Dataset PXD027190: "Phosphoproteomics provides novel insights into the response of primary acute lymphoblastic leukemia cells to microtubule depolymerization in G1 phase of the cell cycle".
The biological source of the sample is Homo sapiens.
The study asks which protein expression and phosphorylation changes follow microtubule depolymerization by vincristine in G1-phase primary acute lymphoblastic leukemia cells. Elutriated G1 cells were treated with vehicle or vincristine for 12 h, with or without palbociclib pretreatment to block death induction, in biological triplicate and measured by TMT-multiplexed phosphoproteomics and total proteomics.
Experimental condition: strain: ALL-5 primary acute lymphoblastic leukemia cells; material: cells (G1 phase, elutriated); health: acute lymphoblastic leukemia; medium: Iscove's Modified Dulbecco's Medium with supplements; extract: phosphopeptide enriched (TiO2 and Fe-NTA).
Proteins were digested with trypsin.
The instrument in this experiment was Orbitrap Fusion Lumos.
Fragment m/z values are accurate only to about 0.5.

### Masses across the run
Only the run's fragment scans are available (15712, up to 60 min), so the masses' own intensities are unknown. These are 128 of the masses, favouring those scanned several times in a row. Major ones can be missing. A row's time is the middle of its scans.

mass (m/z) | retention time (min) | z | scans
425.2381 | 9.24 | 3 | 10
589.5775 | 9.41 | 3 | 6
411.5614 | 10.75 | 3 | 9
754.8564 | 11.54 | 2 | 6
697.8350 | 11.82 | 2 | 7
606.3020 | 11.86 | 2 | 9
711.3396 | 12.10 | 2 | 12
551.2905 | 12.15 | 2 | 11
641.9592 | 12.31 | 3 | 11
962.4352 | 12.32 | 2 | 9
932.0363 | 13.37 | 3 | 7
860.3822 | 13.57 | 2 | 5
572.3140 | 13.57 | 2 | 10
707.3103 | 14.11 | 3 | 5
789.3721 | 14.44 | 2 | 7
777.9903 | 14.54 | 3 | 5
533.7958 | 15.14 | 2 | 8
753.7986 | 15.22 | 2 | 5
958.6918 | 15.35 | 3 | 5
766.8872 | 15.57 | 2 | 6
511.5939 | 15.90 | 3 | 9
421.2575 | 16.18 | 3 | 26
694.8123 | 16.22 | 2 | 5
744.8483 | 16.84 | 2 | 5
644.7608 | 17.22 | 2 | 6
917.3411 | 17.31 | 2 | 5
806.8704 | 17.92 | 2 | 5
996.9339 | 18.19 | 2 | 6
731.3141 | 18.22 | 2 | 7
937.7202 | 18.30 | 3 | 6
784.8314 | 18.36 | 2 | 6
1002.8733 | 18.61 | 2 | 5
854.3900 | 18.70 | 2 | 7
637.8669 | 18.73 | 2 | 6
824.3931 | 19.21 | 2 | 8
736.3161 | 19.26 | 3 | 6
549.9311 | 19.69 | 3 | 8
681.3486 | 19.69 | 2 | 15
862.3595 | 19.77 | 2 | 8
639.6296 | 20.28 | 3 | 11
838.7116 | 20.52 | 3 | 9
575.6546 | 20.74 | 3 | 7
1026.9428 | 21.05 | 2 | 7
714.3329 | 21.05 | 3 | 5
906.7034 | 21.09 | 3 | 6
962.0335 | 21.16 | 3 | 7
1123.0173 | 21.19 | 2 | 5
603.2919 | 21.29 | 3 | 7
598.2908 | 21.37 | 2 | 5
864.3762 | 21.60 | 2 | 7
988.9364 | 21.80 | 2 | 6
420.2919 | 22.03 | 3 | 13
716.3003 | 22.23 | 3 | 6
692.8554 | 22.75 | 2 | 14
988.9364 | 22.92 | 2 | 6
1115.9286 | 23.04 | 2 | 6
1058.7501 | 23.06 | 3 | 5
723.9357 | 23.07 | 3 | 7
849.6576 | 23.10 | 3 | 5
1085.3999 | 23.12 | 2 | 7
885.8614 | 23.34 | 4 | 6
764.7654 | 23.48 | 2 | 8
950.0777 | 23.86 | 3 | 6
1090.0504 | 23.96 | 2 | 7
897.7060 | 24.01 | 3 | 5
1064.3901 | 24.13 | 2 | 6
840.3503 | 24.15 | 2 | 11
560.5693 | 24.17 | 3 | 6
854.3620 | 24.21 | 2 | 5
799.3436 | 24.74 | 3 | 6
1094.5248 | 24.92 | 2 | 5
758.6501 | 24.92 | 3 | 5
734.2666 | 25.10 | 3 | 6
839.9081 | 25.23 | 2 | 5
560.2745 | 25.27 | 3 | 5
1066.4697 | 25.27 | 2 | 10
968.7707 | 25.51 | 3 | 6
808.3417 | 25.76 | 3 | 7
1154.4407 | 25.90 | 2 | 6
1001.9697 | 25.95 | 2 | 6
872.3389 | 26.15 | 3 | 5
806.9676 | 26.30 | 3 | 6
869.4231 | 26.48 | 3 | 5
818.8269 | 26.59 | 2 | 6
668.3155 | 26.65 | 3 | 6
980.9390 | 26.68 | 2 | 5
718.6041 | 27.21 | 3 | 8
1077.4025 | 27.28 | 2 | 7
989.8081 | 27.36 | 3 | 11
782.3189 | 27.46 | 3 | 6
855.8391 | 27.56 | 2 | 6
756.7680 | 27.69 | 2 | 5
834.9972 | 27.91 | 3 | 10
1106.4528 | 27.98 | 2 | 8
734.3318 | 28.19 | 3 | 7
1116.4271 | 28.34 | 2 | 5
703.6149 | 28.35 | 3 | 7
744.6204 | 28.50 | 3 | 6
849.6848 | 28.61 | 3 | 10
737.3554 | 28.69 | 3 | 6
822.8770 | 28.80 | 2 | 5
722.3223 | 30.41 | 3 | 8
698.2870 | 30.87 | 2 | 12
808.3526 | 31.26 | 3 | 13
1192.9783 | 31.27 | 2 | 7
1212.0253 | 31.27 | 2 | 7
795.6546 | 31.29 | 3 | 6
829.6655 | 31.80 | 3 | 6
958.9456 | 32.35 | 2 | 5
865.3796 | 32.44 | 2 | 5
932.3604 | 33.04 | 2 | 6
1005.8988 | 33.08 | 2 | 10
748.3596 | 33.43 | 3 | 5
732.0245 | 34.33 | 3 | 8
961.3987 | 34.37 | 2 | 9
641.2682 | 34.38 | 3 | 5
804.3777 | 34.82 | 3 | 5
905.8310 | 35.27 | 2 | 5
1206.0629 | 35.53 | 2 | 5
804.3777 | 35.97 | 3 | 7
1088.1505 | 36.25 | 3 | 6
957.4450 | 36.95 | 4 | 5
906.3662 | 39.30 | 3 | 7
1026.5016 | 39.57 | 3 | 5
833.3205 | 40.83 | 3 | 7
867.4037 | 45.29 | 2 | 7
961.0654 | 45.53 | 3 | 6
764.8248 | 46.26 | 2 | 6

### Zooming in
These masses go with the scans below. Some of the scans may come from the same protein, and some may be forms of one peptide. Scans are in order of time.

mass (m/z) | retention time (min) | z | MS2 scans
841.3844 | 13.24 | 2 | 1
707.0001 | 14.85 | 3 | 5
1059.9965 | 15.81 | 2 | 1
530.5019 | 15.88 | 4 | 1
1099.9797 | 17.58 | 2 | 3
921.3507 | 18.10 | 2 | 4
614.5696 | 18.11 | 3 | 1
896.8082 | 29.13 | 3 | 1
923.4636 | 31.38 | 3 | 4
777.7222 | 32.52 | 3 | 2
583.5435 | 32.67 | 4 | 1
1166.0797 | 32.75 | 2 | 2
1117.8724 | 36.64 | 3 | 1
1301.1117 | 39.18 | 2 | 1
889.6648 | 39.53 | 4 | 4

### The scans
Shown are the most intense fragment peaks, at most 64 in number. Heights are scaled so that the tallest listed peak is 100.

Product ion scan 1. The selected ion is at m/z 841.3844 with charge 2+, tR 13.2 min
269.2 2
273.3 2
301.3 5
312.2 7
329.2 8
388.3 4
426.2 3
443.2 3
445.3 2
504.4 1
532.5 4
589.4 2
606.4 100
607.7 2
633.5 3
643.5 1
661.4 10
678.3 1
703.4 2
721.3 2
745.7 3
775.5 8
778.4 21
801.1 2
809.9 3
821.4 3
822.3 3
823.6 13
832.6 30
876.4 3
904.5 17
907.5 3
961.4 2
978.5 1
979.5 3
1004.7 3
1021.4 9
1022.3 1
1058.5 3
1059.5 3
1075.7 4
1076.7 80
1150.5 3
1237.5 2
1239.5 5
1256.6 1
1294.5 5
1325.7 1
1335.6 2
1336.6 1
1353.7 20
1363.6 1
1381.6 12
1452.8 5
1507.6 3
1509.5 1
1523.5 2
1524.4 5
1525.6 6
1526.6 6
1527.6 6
Plausible peptides:
1. [+229.1629]-ASGSENEGDYNPGR (prob. 99%)
Peaks accounted for: {"301.3": "b1", "312.2": "y3-NH3", "329.2": "y3", "388.3": "b2", "426.2": "y4-NH3", "443.2": "y4", "445.3": "b3", "532.5": "b4", "606.4": "y5", "633.5": "a5", "661.4": "b5", "703.4": "y6-H2O", "721.3": "y6", "775.5": "b6", "778.4": "y7", "832.6": "parent-H2O++", "876.4": "a7", "904.5": "b7", "907.5": "y8", "1021.4": "y9", "1022.3": "y9 isotope", "1058.5": "b9-H2O", "1059.5": "b9-NH3", "1076.7": "b9", "1150.5": "y10", "1237.5": "y11", "1239.5": "b10", "1294.5": "y12", "1335.6": "b11-H2O", "1353.7": "b11", "1363.6": "y13-H2O", "1381.6": "y13", "1507.6": "b13"}

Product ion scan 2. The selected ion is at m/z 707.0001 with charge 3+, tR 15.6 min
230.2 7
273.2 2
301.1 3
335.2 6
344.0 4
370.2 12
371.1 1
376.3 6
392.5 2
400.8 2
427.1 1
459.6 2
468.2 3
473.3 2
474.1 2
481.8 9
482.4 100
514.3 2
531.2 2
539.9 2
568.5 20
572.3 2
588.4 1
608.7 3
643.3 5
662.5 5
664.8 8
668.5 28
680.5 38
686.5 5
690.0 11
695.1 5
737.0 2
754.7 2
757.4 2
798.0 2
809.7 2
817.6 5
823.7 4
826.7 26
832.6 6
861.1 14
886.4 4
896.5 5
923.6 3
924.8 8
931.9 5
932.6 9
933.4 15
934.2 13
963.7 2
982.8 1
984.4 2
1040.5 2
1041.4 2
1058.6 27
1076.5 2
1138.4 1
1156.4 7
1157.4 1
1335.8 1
Plausible peptides:
1. [+229.1629]-AS[+79.9663]GSENEGDYNPGRK[+229.1629] (prob. 95%)
Peaks accounted for: {"273.2": "a1", "301.1": "b1", "344.0": "y4++", "370.2": "b2-H3PO4", "371.1": "b2-H3PO4 isotope", "376.3": "y1", "400.8": "y5++", "468.2": "b2", "482.4": "y6++", "568.5": "y8++", "643.3": "b5-H3PO4", "668.5": "b11-H3PO4++ or y4-H2O", "686.5": "y4", "690.0": "y10++", "754.7": "y11++", "757.4": "b6-H3PO4", "798.0": "y12++", "817.6": "y13-H2O++", "823.7": "b14-H3PO4++", "826.7": "y13++", "861.1": "y14-H3PO4++", "886.4": "b7-H3PO4", "963.7": "y6", "984.4": "b7", "1058.6": "b9-H3PO4", "1156.4": "b9", "1157.4": "b9 isotope"}

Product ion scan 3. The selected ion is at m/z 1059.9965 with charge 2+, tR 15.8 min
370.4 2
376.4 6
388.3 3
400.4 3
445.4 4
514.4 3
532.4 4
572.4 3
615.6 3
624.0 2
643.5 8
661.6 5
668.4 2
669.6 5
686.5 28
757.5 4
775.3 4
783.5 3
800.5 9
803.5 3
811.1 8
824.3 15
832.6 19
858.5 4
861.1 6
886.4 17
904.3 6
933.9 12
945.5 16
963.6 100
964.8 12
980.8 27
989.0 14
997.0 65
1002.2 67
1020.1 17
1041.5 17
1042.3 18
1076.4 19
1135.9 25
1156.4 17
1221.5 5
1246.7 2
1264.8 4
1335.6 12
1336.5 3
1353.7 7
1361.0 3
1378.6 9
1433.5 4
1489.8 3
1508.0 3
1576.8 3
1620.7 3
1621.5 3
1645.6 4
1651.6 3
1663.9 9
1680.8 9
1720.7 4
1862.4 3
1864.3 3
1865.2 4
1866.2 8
The same neutral mass as scan 2, in a different charge state and at about the same time. A modification may sit on another residue here, which would move the fragments between the two sites. Recurring here: scan 2's b9, y1, y4 and y6.
Plausible peptides:
1. [+229.1629]-ASGS[+79.9663]ENEGDYNPGRK[+229.1629] (prob. 85%)
2. [+229.1629]-AS[+79.9663]GSENEGDYNPGRK[+229.1629] (prob. 10%)
The peaks do not settle the modification site.
Fragments explained for the first candidate: {"370.4": "b2-H2O", "376.4": "y1", "388.3": "b2", "445.4": "b3", "532.4": "y2", "572.4": "y3-NH3", "643.5": "b5-H3PO4", "668.4": "y4-H2O", "669.6": "y4-NH3", "686.5": "y4", "757.5": "b6-H3PO4", "783.5": "y5-NH3", "800.5": "y5", "861.1": "y14-H3PO4++", "886.4": "b7-H3PO4", "945.5": "y6-H2O", "963.6": "y6", "964.8": "y6 isotope", "1041.5": "b8", "1135.9": "y8", "1156.4": "b9", "1221.5": "b10-H3PO4", "1246.7": "y9-H2O", "1264.8": "y9", "1335.6": "b11-H3PO4", "1336.5": "b11-H3PO4 isotope", "1378.6": "y10", "1433.5": "b11", "1576.8": "y12-H3PO4", "1645.6": "b14-H3PO4", "1720.7": "y14-H3PO4"}

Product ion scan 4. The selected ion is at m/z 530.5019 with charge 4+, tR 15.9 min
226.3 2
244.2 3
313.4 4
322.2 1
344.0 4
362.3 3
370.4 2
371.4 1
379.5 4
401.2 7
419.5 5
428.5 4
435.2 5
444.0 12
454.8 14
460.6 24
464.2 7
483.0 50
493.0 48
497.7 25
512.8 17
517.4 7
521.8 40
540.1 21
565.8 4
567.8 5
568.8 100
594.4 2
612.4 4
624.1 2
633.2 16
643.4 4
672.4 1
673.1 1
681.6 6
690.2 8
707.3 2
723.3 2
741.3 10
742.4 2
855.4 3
Plausible peptides:
1. [+229.1629]-AS[+79.9663]GSENEGDYNPGRK[+229.1629] (prob. 90%)
2. [+229.1629]-ASGS[+79.9663]ENEGDYNPGRK[+229.1629] (prob. 5%)
The peaks do not settle the modification site.
Fragments explained for the first candidate: {"370.4": "b2-H3PO4", "444.0": "b7-H3PO4++", "460.6": "y10+++", "493.0": "b7++", "540.1": "y7++", "594.4": "b4-H2O", "612.4": "b4", "633.2": "y9++", "643.4": "b5-H3PO4", "690.2": "y10++", "741.3": "b5", "742.4": "b5 isotope", "855.4": "b6"}

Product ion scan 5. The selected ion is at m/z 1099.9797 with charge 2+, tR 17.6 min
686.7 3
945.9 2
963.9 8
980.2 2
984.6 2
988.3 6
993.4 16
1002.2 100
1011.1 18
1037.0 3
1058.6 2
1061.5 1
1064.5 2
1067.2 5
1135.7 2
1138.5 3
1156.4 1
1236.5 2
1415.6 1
Compared with scan 2, this peptide measures about 79.97 Da heavier. The peaks in common include that scan's y4 and y6. Moved by the same mass: scan 2's b7 to 1064.5, b9 to 1236.5.
Plausible peptides:
1. [+229.1629]-AS[+79.9663]GS[+79.9663]ENEGDYNPGRK[+229.1629] (prob. 60%)
Peaks accounted for: {"686.7": "y4", "945.9": "y6-H2O", "963.9": "y6", "1064.5": "b7", "1138.5": "b9-H3PO4", "1236.5": "b9", "1415.6": "b11-H3PO4"}

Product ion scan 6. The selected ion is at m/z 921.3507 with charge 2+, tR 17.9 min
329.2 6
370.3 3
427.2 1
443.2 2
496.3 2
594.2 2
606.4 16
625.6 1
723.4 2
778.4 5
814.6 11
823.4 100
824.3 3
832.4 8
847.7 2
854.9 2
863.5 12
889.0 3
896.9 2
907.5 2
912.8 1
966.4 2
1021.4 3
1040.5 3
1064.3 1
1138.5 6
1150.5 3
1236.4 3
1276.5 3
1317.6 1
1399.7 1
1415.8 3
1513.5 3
Against scan 1, the neutral mass is about 159.93 Da heavier. Shared peaks include scan 1's y3, y4, y5, y7, y9 and y10. Moved by the same mass: scan 1's b7 to 1064.3, b9 to 1236.4, b11 to 1513.5.
Plausible peptides:
1. [+229.1629]-AS[+79.9663]GS[+79.9663]ENEGDYNPGR (prob. 99%)
Peaks accounted for: {"329.2": "y3", "370.3": "b2-H3PO4", "427.2": "b3-H3PO4", "443.2": "y4", "594.2": "b4-H3PO4", "606.4": "y5", "723.4": "b5-H3PO4", "778.4": "y7", "966.4": "b7-H3PO4", "1021.4": "y9", "1064.3": "b7", "1138.5": "b9-H3PO4", "1150.5": "y10", "1236.4": "b9", "1276.5": "y12-H3PO4", "1513.5": "b11"}

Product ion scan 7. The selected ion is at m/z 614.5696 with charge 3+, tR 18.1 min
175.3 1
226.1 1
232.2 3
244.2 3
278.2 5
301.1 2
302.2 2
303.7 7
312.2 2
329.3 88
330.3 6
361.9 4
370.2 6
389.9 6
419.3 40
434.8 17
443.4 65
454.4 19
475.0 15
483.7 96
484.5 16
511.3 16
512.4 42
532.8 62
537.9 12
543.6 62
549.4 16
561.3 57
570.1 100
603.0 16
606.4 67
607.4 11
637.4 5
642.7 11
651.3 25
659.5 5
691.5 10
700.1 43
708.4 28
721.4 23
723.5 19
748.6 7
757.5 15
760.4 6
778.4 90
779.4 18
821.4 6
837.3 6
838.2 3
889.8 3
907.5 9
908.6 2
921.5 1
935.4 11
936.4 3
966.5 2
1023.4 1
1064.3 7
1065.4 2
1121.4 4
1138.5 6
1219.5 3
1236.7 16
Same neutral mass as scan 6, in a different charge state and at about the same time. Recurring here: scan 6's b7, y3, y4, y5 and y7.
Plausible peptides:
1. [+229.1629]-AS[+79.9663]GS[+79.9663]ENEGDYNPGR (prob. 99%)
Peaks accounted for: {"232.2": "y2", "301.1": "b1", "303.7": "y5++", "329.3": "y3", "370.2": "b2-H3PO4", "389.9": "y7++", "443.4": "y4", "454.4": "y8++", "483.7": "b7-H3PO4++", "511.3": "y9++", "512.4": "b8-H3PO4++", "532.8": "b7++", "561.3": "b8++", "570.1": "b9-H3PO4++", "606.4": "y5", "607.4": "y5 isotope", "651.3": "b10-H3PO4++", "659.5": "y11++", "691.5": "b10-H2O++", "700.1": "b10++", "708.4": "b11-H3PO4++", "721.4": "y6", "723.5": "b5-H3PO4", "757.5": "b11++", "760.4": "y7-H2O", "778.4": "y7", "779.4": "y7 isotope", "821.4": "b5", "837.3": "b6-H3PO4", "838.2": "b6-H3PO4 isotope", "907.5": "y8", "908.6": "y8 isotope", "935.4": "b6", "936.4": "b6 isotope", "966.5": "b7-H3PO4", "1023.4": "b8-H3PO4", "1064.3": "b7", "1065.4": "b7 isotope", "1121.4": "b8", "1138.5": "b9-H3PO4"}

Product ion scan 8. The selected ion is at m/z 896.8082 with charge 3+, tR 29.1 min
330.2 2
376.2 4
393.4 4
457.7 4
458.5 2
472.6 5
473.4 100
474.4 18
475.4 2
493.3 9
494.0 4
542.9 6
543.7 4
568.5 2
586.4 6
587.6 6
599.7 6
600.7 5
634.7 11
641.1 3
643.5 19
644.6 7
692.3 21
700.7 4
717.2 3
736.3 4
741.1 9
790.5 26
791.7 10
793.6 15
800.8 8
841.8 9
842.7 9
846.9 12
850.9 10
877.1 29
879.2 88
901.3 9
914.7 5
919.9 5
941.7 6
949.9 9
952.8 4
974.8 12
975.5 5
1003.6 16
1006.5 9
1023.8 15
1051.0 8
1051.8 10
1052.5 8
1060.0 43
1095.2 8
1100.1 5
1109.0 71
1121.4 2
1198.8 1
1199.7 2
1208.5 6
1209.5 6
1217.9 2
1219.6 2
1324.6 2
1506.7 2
Plausible peptides:
1. [+229.1629]-K[+229.1629]VVEAVNS[+79.9663]DSDSEFGIPK[+229.1629] (prob. 90%)
2. [+229.1629]-K[+229.1629]VVEAVNSDS[+79.9663]DSEFGIPK[+229.1629] (prob. 10%)
The peaks do not settle the modification site.
Fragments explained for the first candidate: {"376.2": "y1", "393.4": "b3++", "473.4": "y2", "474.4": "y2 isotope", "493.3": "b5++", "542.9": "b6++", "568.5": "y3-H2O", "586.4": "y3", "587.6": "b1", "634.7": "b8-H3PO4++", "643.5": "y4", "644.6": "y4 isotope", "692.3": "b9-H3PO4++", "741.1": "b9++", "790.5": "y5", "791.7": "y5 isotope", "841.8": "b11++", "879.2": "y14-H2O++", "901.3": "b13-H3PO4++", "914.7": "b4", "949.9": "b13++", "974.8": "b14-H3PO4++", "1006.5": "y7", "1023.8": "b14++", "1051.8": "y17++", "1060.0": "b16-H3PO4++", "1109.0": "b16++", "1121.4": "y8", "1198.8": "b7", "1208.5": "y9", "1506.7": "y12-H3PO4"}

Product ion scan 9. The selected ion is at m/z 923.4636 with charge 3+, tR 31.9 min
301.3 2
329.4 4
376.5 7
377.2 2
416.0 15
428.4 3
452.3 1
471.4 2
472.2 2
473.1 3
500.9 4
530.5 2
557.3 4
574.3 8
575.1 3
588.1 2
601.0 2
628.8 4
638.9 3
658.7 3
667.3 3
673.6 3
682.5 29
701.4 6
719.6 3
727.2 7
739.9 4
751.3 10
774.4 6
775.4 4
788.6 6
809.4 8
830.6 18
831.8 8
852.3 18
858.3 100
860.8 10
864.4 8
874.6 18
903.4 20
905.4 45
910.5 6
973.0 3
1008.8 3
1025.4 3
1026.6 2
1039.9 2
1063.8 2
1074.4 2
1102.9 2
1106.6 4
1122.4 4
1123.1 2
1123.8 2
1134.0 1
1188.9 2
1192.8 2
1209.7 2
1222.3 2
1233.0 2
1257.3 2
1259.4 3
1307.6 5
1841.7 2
Plausible peptides:
1. [+229.1629]-VVEAVNS[+79.9663]DS[+79.9663]DSEFGIPK[+229.1629]K[+229.1629] (prob. 98%)
Peaks accounted for: {"329.4": "b1", "376.5": "y1", "416.0": "y3++", "428.4": "b2", "500.9": "y5++", "557.3": "b3", "574.3": "y6++", "588.1": "y11+++", "638.9": "y7++", "682.5": "y8++", "739.9": "y9++", "774.4": "y10-H3PO4++", "830.6": "y3", "864.4": "b14-H3PO4++", "910.5": "b7-H3PO4", "1008.8": "b7", "1025.4": "b8-H3PO4", "1026.6": "b8-H3PO4 isotope", "1122.4": "y16-H3PO4++", "1192.8": "b9-H3PO4", "1307.6": "b10-H3PO4"}

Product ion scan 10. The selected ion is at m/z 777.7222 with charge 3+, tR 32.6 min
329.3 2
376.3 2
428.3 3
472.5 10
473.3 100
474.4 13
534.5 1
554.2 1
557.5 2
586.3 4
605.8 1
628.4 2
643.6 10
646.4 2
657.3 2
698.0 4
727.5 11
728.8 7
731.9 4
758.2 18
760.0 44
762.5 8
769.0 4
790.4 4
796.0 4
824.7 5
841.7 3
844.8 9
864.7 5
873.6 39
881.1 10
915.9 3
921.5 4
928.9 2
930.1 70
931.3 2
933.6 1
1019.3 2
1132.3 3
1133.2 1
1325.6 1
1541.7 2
Plausible peptides:
1. [+229.1629]-VVEAVNS[+79.9663]DSDSEFGIPK[+229.1629] (prob. 50%)
2. [+229.1629]-VVEAVNSDS[+79.9663]DSEFGIPK[+229.1629] (prob. 45%)
The peaks do not settle the modification site.
Fragments explained for the first candidate: {"329.3": "b1", "376.3": "y1", "428.3": "b2", "473.3": "y2", "474.4": "y2 isotope", "586.3": "y3", "628.4": "b4", "643.6": "y4", "698.0": "b11-H2O++", "727.5": "b5", "762.5": "b12-H2O++", "790.4": "y5", "796.0": "b13-H3PO4++", "841.7": "b6", "844.8": "b13++", "873.6": "b14++", "881.1": "b15-H3PO4++", "930.1": "b15++", "1325.6": "b10", "1541.7": "b12"}

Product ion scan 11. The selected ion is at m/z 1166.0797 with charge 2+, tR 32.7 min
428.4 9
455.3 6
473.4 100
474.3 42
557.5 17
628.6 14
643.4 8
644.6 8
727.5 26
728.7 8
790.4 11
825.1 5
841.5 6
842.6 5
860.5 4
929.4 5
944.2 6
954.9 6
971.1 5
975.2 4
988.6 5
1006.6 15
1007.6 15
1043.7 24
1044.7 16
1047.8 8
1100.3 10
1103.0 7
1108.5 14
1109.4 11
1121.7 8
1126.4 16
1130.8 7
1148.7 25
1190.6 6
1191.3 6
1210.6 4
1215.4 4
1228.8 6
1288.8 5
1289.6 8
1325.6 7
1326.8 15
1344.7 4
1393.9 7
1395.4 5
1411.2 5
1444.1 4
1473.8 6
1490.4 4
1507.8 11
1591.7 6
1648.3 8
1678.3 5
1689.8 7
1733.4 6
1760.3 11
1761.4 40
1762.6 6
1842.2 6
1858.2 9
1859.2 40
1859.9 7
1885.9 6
Against scan 8, the neutral mass is about 357.26 Da lighter. Shared peaks include that scan's y2, y4, y5, y7 and y8. Shifted by that mass: scan 8's b4 to 557.5 (b3 here), b7 to 841.5 (b6 here).
Plausible peptides:
1. [+229.1629]-VVEAVNSDS[+79.9663]DSEFGIPK[+229.1629] (prob. 95%)
Peaks accounted for: {"428.4": "b2", "455.3": "y2-H2O", "473.4": "y2", "474.3": "y2 isotope", "557.5": "b3", "628.6": "b4", "643.4": "y4", "727.5": "b5", "728.7": "b5 isotope", "790.4": "y5", "841.5": "b6", "842.6": "b6 isotope", "988.6": "y7-H2O", "1006.6": "y7", "1043.7": "b8", "1044.7": "b8 isotope", "1121.7": "y8", "1190.6": "y9-H3PO4", "1210.6": "b9", "1288.8": "y9", "1325.6": "b10", "1473.8": "y11-NH3", "1858.2": "b16-H3PO4", "1859.2": "b15", "1885.9": "y15-H2O"}

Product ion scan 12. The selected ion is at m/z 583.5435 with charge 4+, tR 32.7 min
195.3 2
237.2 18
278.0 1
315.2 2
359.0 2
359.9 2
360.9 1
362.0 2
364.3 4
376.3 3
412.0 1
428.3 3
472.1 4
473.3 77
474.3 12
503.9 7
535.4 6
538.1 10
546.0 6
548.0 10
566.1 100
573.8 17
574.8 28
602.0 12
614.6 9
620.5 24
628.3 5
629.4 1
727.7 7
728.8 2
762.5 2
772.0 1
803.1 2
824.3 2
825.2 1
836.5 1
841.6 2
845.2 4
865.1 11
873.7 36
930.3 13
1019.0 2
Plausible peptides:
1. [+229.1629]-VVEAVNS[+79.9663]DSDSEFGIPK[+229.1629] (prob. 40%)
2. [+229.1629]-VVEAVNSDS[+79.9663]DSEFGIPK[+229.1629] (prob. 35%)
3. [+229.1629]-VVEAVNSDSDS[+79.9663]EFGIPK[+229.1629] (prob. 15%)
The peaks do not settle the modification site.
Fragments explained for the first candidate: {"237.2": "y2++", "364.3": "b5++", "376.3": "y1", "428.3": "b2", "473.3": "y2", "474.3": "y2 isotope", "503.9": "y7++", "614.6": "b10-H3PO4++", "628.3": "b4", "629.4": "b4 isotope", "762.5": "b12-H2O++", "824.3": "b14-H3PO4++", "873.7": "b14++", "930.3": "b15++"}

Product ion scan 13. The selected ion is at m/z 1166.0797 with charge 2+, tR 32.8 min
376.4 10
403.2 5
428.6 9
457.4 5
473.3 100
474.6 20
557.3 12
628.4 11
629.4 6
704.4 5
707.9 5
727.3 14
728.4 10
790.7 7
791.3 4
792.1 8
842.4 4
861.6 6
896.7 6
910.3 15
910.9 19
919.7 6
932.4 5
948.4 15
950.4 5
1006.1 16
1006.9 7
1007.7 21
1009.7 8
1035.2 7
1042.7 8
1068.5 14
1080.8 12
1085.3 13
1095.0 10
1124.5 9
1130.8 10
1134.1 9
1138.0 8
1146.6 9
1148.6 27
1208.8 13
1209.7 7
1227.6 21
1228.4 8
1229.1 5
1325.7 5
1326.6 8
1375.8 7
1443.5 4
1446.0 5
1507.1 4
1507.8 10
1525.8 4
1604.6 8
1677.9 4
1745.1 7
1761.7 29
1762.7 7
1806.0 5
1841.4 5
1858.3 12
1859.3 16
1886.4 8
The same precursor as scan 11 and at about the same time. A modification may sit on another residue here, which would move the fragments between the two sites. Recurring here: that scan's b3, b4, b5, b10 and y2.
Plausible peptides:
1. [+229.1629]-VVEAVNS[+79.9663]DSDSEFGIPK[+229.1629] (prob. 90%)
2. [+229.1629]-VVEAVNSDS[+79.9663]DSEFGIPK[+229.1629] (prob. 5%)
The peaks do not settle the modification site.
Fragments explained for the first candidate: {"376.4": "y1", "473.3": "y2", "557.3": "b3", "628.4": "b4", "727.3": "b5", "910.3": "b7-H3PO4", "919.7": "y6", "1208.8": "y9", "1209.7": "y9 isotope", "1227.6": "b10-H3PO4", "1325.7": "b10", "1443.5": "b12-H3PO4", "1604.6": "y12", "1806.0": "y15-H3PO4"}

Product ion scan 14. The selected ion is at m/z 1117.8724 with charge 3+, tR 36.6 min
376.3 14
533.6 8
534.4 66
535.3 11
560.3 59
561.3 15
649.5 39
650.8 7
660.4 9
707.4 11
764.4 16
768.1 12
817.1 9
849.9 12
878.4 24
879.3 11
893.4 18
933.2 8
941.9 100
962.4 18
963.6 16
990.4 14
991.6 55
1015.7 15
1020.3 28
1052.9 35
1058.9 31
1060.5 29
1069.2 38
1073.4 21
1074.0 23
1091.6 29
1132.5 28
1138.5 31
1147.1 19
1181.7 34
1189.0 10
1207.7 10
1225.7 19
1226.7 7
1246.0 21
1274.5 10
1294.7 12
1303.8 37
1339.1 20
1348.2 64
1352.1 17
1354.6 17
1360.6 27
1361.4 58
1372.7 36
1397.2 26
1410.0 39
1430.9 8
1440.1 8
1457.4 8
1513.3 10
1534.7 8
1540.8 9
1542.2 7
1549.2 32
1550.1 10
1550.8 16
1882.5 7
Plausible peptides:
1. [+229.1629]-SQDFGNLFSFPSYSQK[+229.1629]S[+79.9663]EDDSAK[+229.1629] (prob. 95%)
Peaks accounted for: {"376.3": "y1", "534.4": "y3", "535.3": "y3 isotope", "560.3": "b3", "561.3": "b3 isotope", "649.5": "y4", "660.4": "y8-H3PO4++", "707.4": "b4", "764.4": "y5 or b5", "768.1": "y10-H3PO4++", "817.1": "y10++", "878.4": "b6", "879.3": "b6 isotope", "893.4": "y6 or y12-H3PO4++", "933.2": "y12-H2O++", "941.9": "y12++", "962.4": "y7-H3PO4", "990.4": "y13++", "991.6": "b7", "1058.9": "y15-H3PO4++", "1060.5": "y7", "1147.1": "b16++", "1207.7": "b9-H2O", "1225.7": "b9", "1226.7": "b9 isotope", "1246.0": "b18-H3PO4++ or y18-H3PO4++", "1294.7": "b18++ or y18++", "1352.1": "b19++", "1360.6": "b20-H3PO4++", "1372.7": "b10", "1410.0": "b20++", "1534.7": "y10-H3PO4"}

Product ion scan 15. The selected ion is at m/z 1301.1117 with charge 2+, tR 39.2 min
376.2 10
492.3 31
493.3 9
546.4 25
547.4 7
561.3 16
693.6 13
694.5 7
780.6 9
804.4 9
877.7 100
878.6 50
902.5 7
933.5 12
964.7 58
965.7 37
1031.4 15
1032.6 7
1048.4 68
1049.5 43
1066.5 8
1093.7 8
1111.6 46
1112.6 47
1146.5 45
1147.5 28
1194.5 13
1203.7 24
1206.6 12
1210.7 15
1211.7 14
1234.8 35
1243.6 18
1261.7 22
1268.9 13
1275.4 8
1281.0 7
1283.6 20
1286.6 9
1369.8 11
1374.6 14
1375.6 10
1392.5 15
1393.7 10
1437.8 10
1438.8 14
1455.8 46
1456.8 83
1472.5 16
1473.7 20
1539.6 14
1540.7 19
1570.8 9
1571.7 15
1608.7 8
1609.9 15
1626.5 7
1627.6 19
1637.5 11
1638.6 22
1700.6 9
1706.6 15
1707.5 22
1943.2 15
Plausible peptides:
1. [+229.1629]-FDS[+79.9663]NEEDSASVFSPSFGLK[+229.1629] (prob. 99%)
Peaks accounted for: {"376.2": "y1", "492.3": "b2", "493.3": "b2 isotope", "546.4": "y3", "547.4": "y3 isotope", "561.3": "b3-H3PO4", "693.6": "y4", "694.5": "y4 isotope", "780.6": "y5", "804.4": "b5-H3PO4", "877.7": "y6", "878.6": "y6 isotope", "902.5": "b5", "933.5": "b6-H3PO4", "964.7": "y7", "965.7": "y7 isotope", "1031.4": "b6", "1032.6": "b6 isotope", "1048.4": "b7-H3PO4", "1049.5": "b7-H3PO4 isotope", "1093.7": "y8-H2O", "1111.6": "y8", "1146.5": "b7", "1147.5": "b7 isotope", "1206.6": "b9-H3PO4", "1210.7": "y9", "1211.7": "y9 isotope", "1286.6": "b9-H2O", "1374.6": "b10-NH3", "1375.6": "b10-NH3 isotope", "1392.5": "b11-H3PO4", "1393.7": "b11-H3PO4 isotope", "1437.8": "y12-H2O", "1438.8": "y12-NH3", "1455.8": "y12", "1472.5": "b11-H2O", "1539.6": "b12-H3PO4", "1570.8": "y13", "1943.2": "y16"}

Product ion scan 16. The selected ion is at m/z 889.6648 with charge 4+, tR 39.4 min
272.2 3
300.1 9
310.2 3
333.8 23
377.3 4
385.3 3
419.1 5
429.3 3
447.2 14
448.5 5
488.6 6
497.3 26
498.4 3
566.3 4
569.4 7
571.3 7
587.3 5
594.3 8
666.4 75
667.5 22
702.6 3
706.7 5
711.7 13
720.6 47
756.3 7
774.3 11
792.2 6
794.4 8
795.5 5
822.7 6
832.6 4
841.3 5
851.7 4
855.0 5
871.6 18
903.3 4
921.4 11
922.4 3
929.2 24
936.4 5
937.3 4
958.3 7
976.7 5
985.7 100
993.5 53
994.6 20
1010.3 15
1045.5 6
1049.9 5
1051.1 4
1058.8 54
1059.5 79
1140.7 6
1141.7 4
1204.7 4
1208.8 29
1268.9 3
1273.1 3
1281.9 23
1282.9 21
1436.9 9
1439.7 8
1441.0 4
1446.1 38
Plausible peptides:
1. [+229.1629]-K[+229.1629]TS[+79.9663]FDQDS[+79.9663]DVDIFPSDFPTEPPSLPR (prob. 75%)
2. [+229.1629]-K[+229.1629]T[+79.9663]SFDQDS[+79.9663]DVDIFPSDFPTEPPSLPR (prob. 20%)
3. [+229.1629]-K[+229.1629]T[+79.9663]S[+79.9663]FDQDSDVDIFPSDFPTEPPSLPR (prob. 5%)
The peaks do not settle the modification site.
Fragments explained for the first candidate: {"272.2": "y2", "333.8": "y6++", "385.3": "y3", "497.3": "y9++", "569.4": "y5", "587.3": "b1", "666.4": "y6", "667.5": "y6 isotope", "711.7": "y13-H2O++ or y13-NH3++", "720.6": "y13++", "794.4": "y14++", "822.7": "b10-H3PO4++", "871.6": "b10++", "929.2": "b11++", "936.4": "b12-H3PO4++", "985.7": "b12++", "993.5": "y9", "994.6": "y9 isotope", "1010.3": "b13-H3PO4++", "1058.8": "b14-H3PO4++ or b13++", "1140.7": "y10", "1141.7": "y10 isotope", "1208.8": "b16++", "1273.1": "b17-H2O++", "1281.9": "b18-H3PO4++ or b17++", "1439.7": "y13", "1446.1": "b20++"}

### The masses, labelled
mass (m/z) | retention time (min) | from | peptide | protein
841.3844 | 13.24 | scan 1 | [+229.1629]-ASGSENEGDYNPGR | TOP2B
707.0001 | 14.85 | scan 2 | [+229.1629]-AS[+79.9663]GSENEGDYNPGRK[+229.1629] | TOP2B
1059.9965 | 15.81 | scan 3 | [+229.1629]-ASGS[+79.9663]ENEGDYNPGRK[+229.1629] (site uncertain) | TOP2B
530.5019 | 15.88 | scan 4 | [+229.1629]-AS[+79.9663]GSENEGDYNPGRK[+229.1629] (site uncertain) | TOP2B
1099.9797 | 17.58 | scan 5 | [+229.1629]-AS[+79.9663]GS[+79.9663]ENEGDYNPGRK[+229.1629] (uncertain) | TOP2B, if the peptide is right
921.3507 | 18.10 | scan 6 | [+229.1629]-AS[+79.9663]GS[+79.9663]ENEGDYNPGR | TOP2B
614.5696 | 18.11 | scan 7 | [+229.1629]-AS[+79.9663]GS[+79.9663]ENEGDYNPGR | TOP2B
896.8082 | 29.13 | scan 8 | [+229.1629]-K[+229.1629]VVEAVNS[+79.9663]DSDSEFGIPK[+229.1629] (site uncertain) | TOP2B
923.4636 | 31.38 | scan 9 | [+229.1629]-VVEAVNS[+79.9663]DS[+79.9663]DSEFGIPK[+229.1629]K[+229.1629] | TOP2B
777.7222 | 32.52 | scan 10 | [+229.1629]-VVEAVNS[+79.9663]DSDSEFGIPK[+229.1629] (site uncertain) | TOP2B
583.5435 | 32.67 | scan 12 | [+229.1629]-VVEAVNS[+79.9663]DSDSEFGIPK[+229.1629] (site uncertain) | TOP2B
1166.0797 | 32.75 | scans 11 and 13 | [+229.1629]-VVEAVNSDS[+79.9663]DSEFGIPK[+229.1629] | TOP2B
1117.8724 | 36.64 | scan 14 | [+229.1629]-SQDFGNLFSFPSYSQK[+229.1629]S[+79.9663]EDDSAK[+229.1629] | TOP2B
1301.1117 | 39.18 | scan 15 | [+229.1629]-FDS[+79.9663]NEEDSASVFSPSFGLK[+229.1629] | TOP2B
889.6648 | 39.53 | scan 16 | [+229.1629]-K[+229.1629]TS[+79.9663]FDQDS[+79.9663]DVDIFPSDFPTEPPSLPR (site uncertain) | TOP2B

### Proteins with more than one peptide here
- Scans 1, 2, 3, 4, 6, 7, 8, 9, 10, 11, 12, 13, 14, 15 and 16: 8 peptides of DNA topoisomerase 2-beta (TOP2B, Q02880). These scans cover residues 1441-1482, 1515-1533, 1549-1563 and 1574-1599 of its 1626 residues. Scan 5 may belong here too.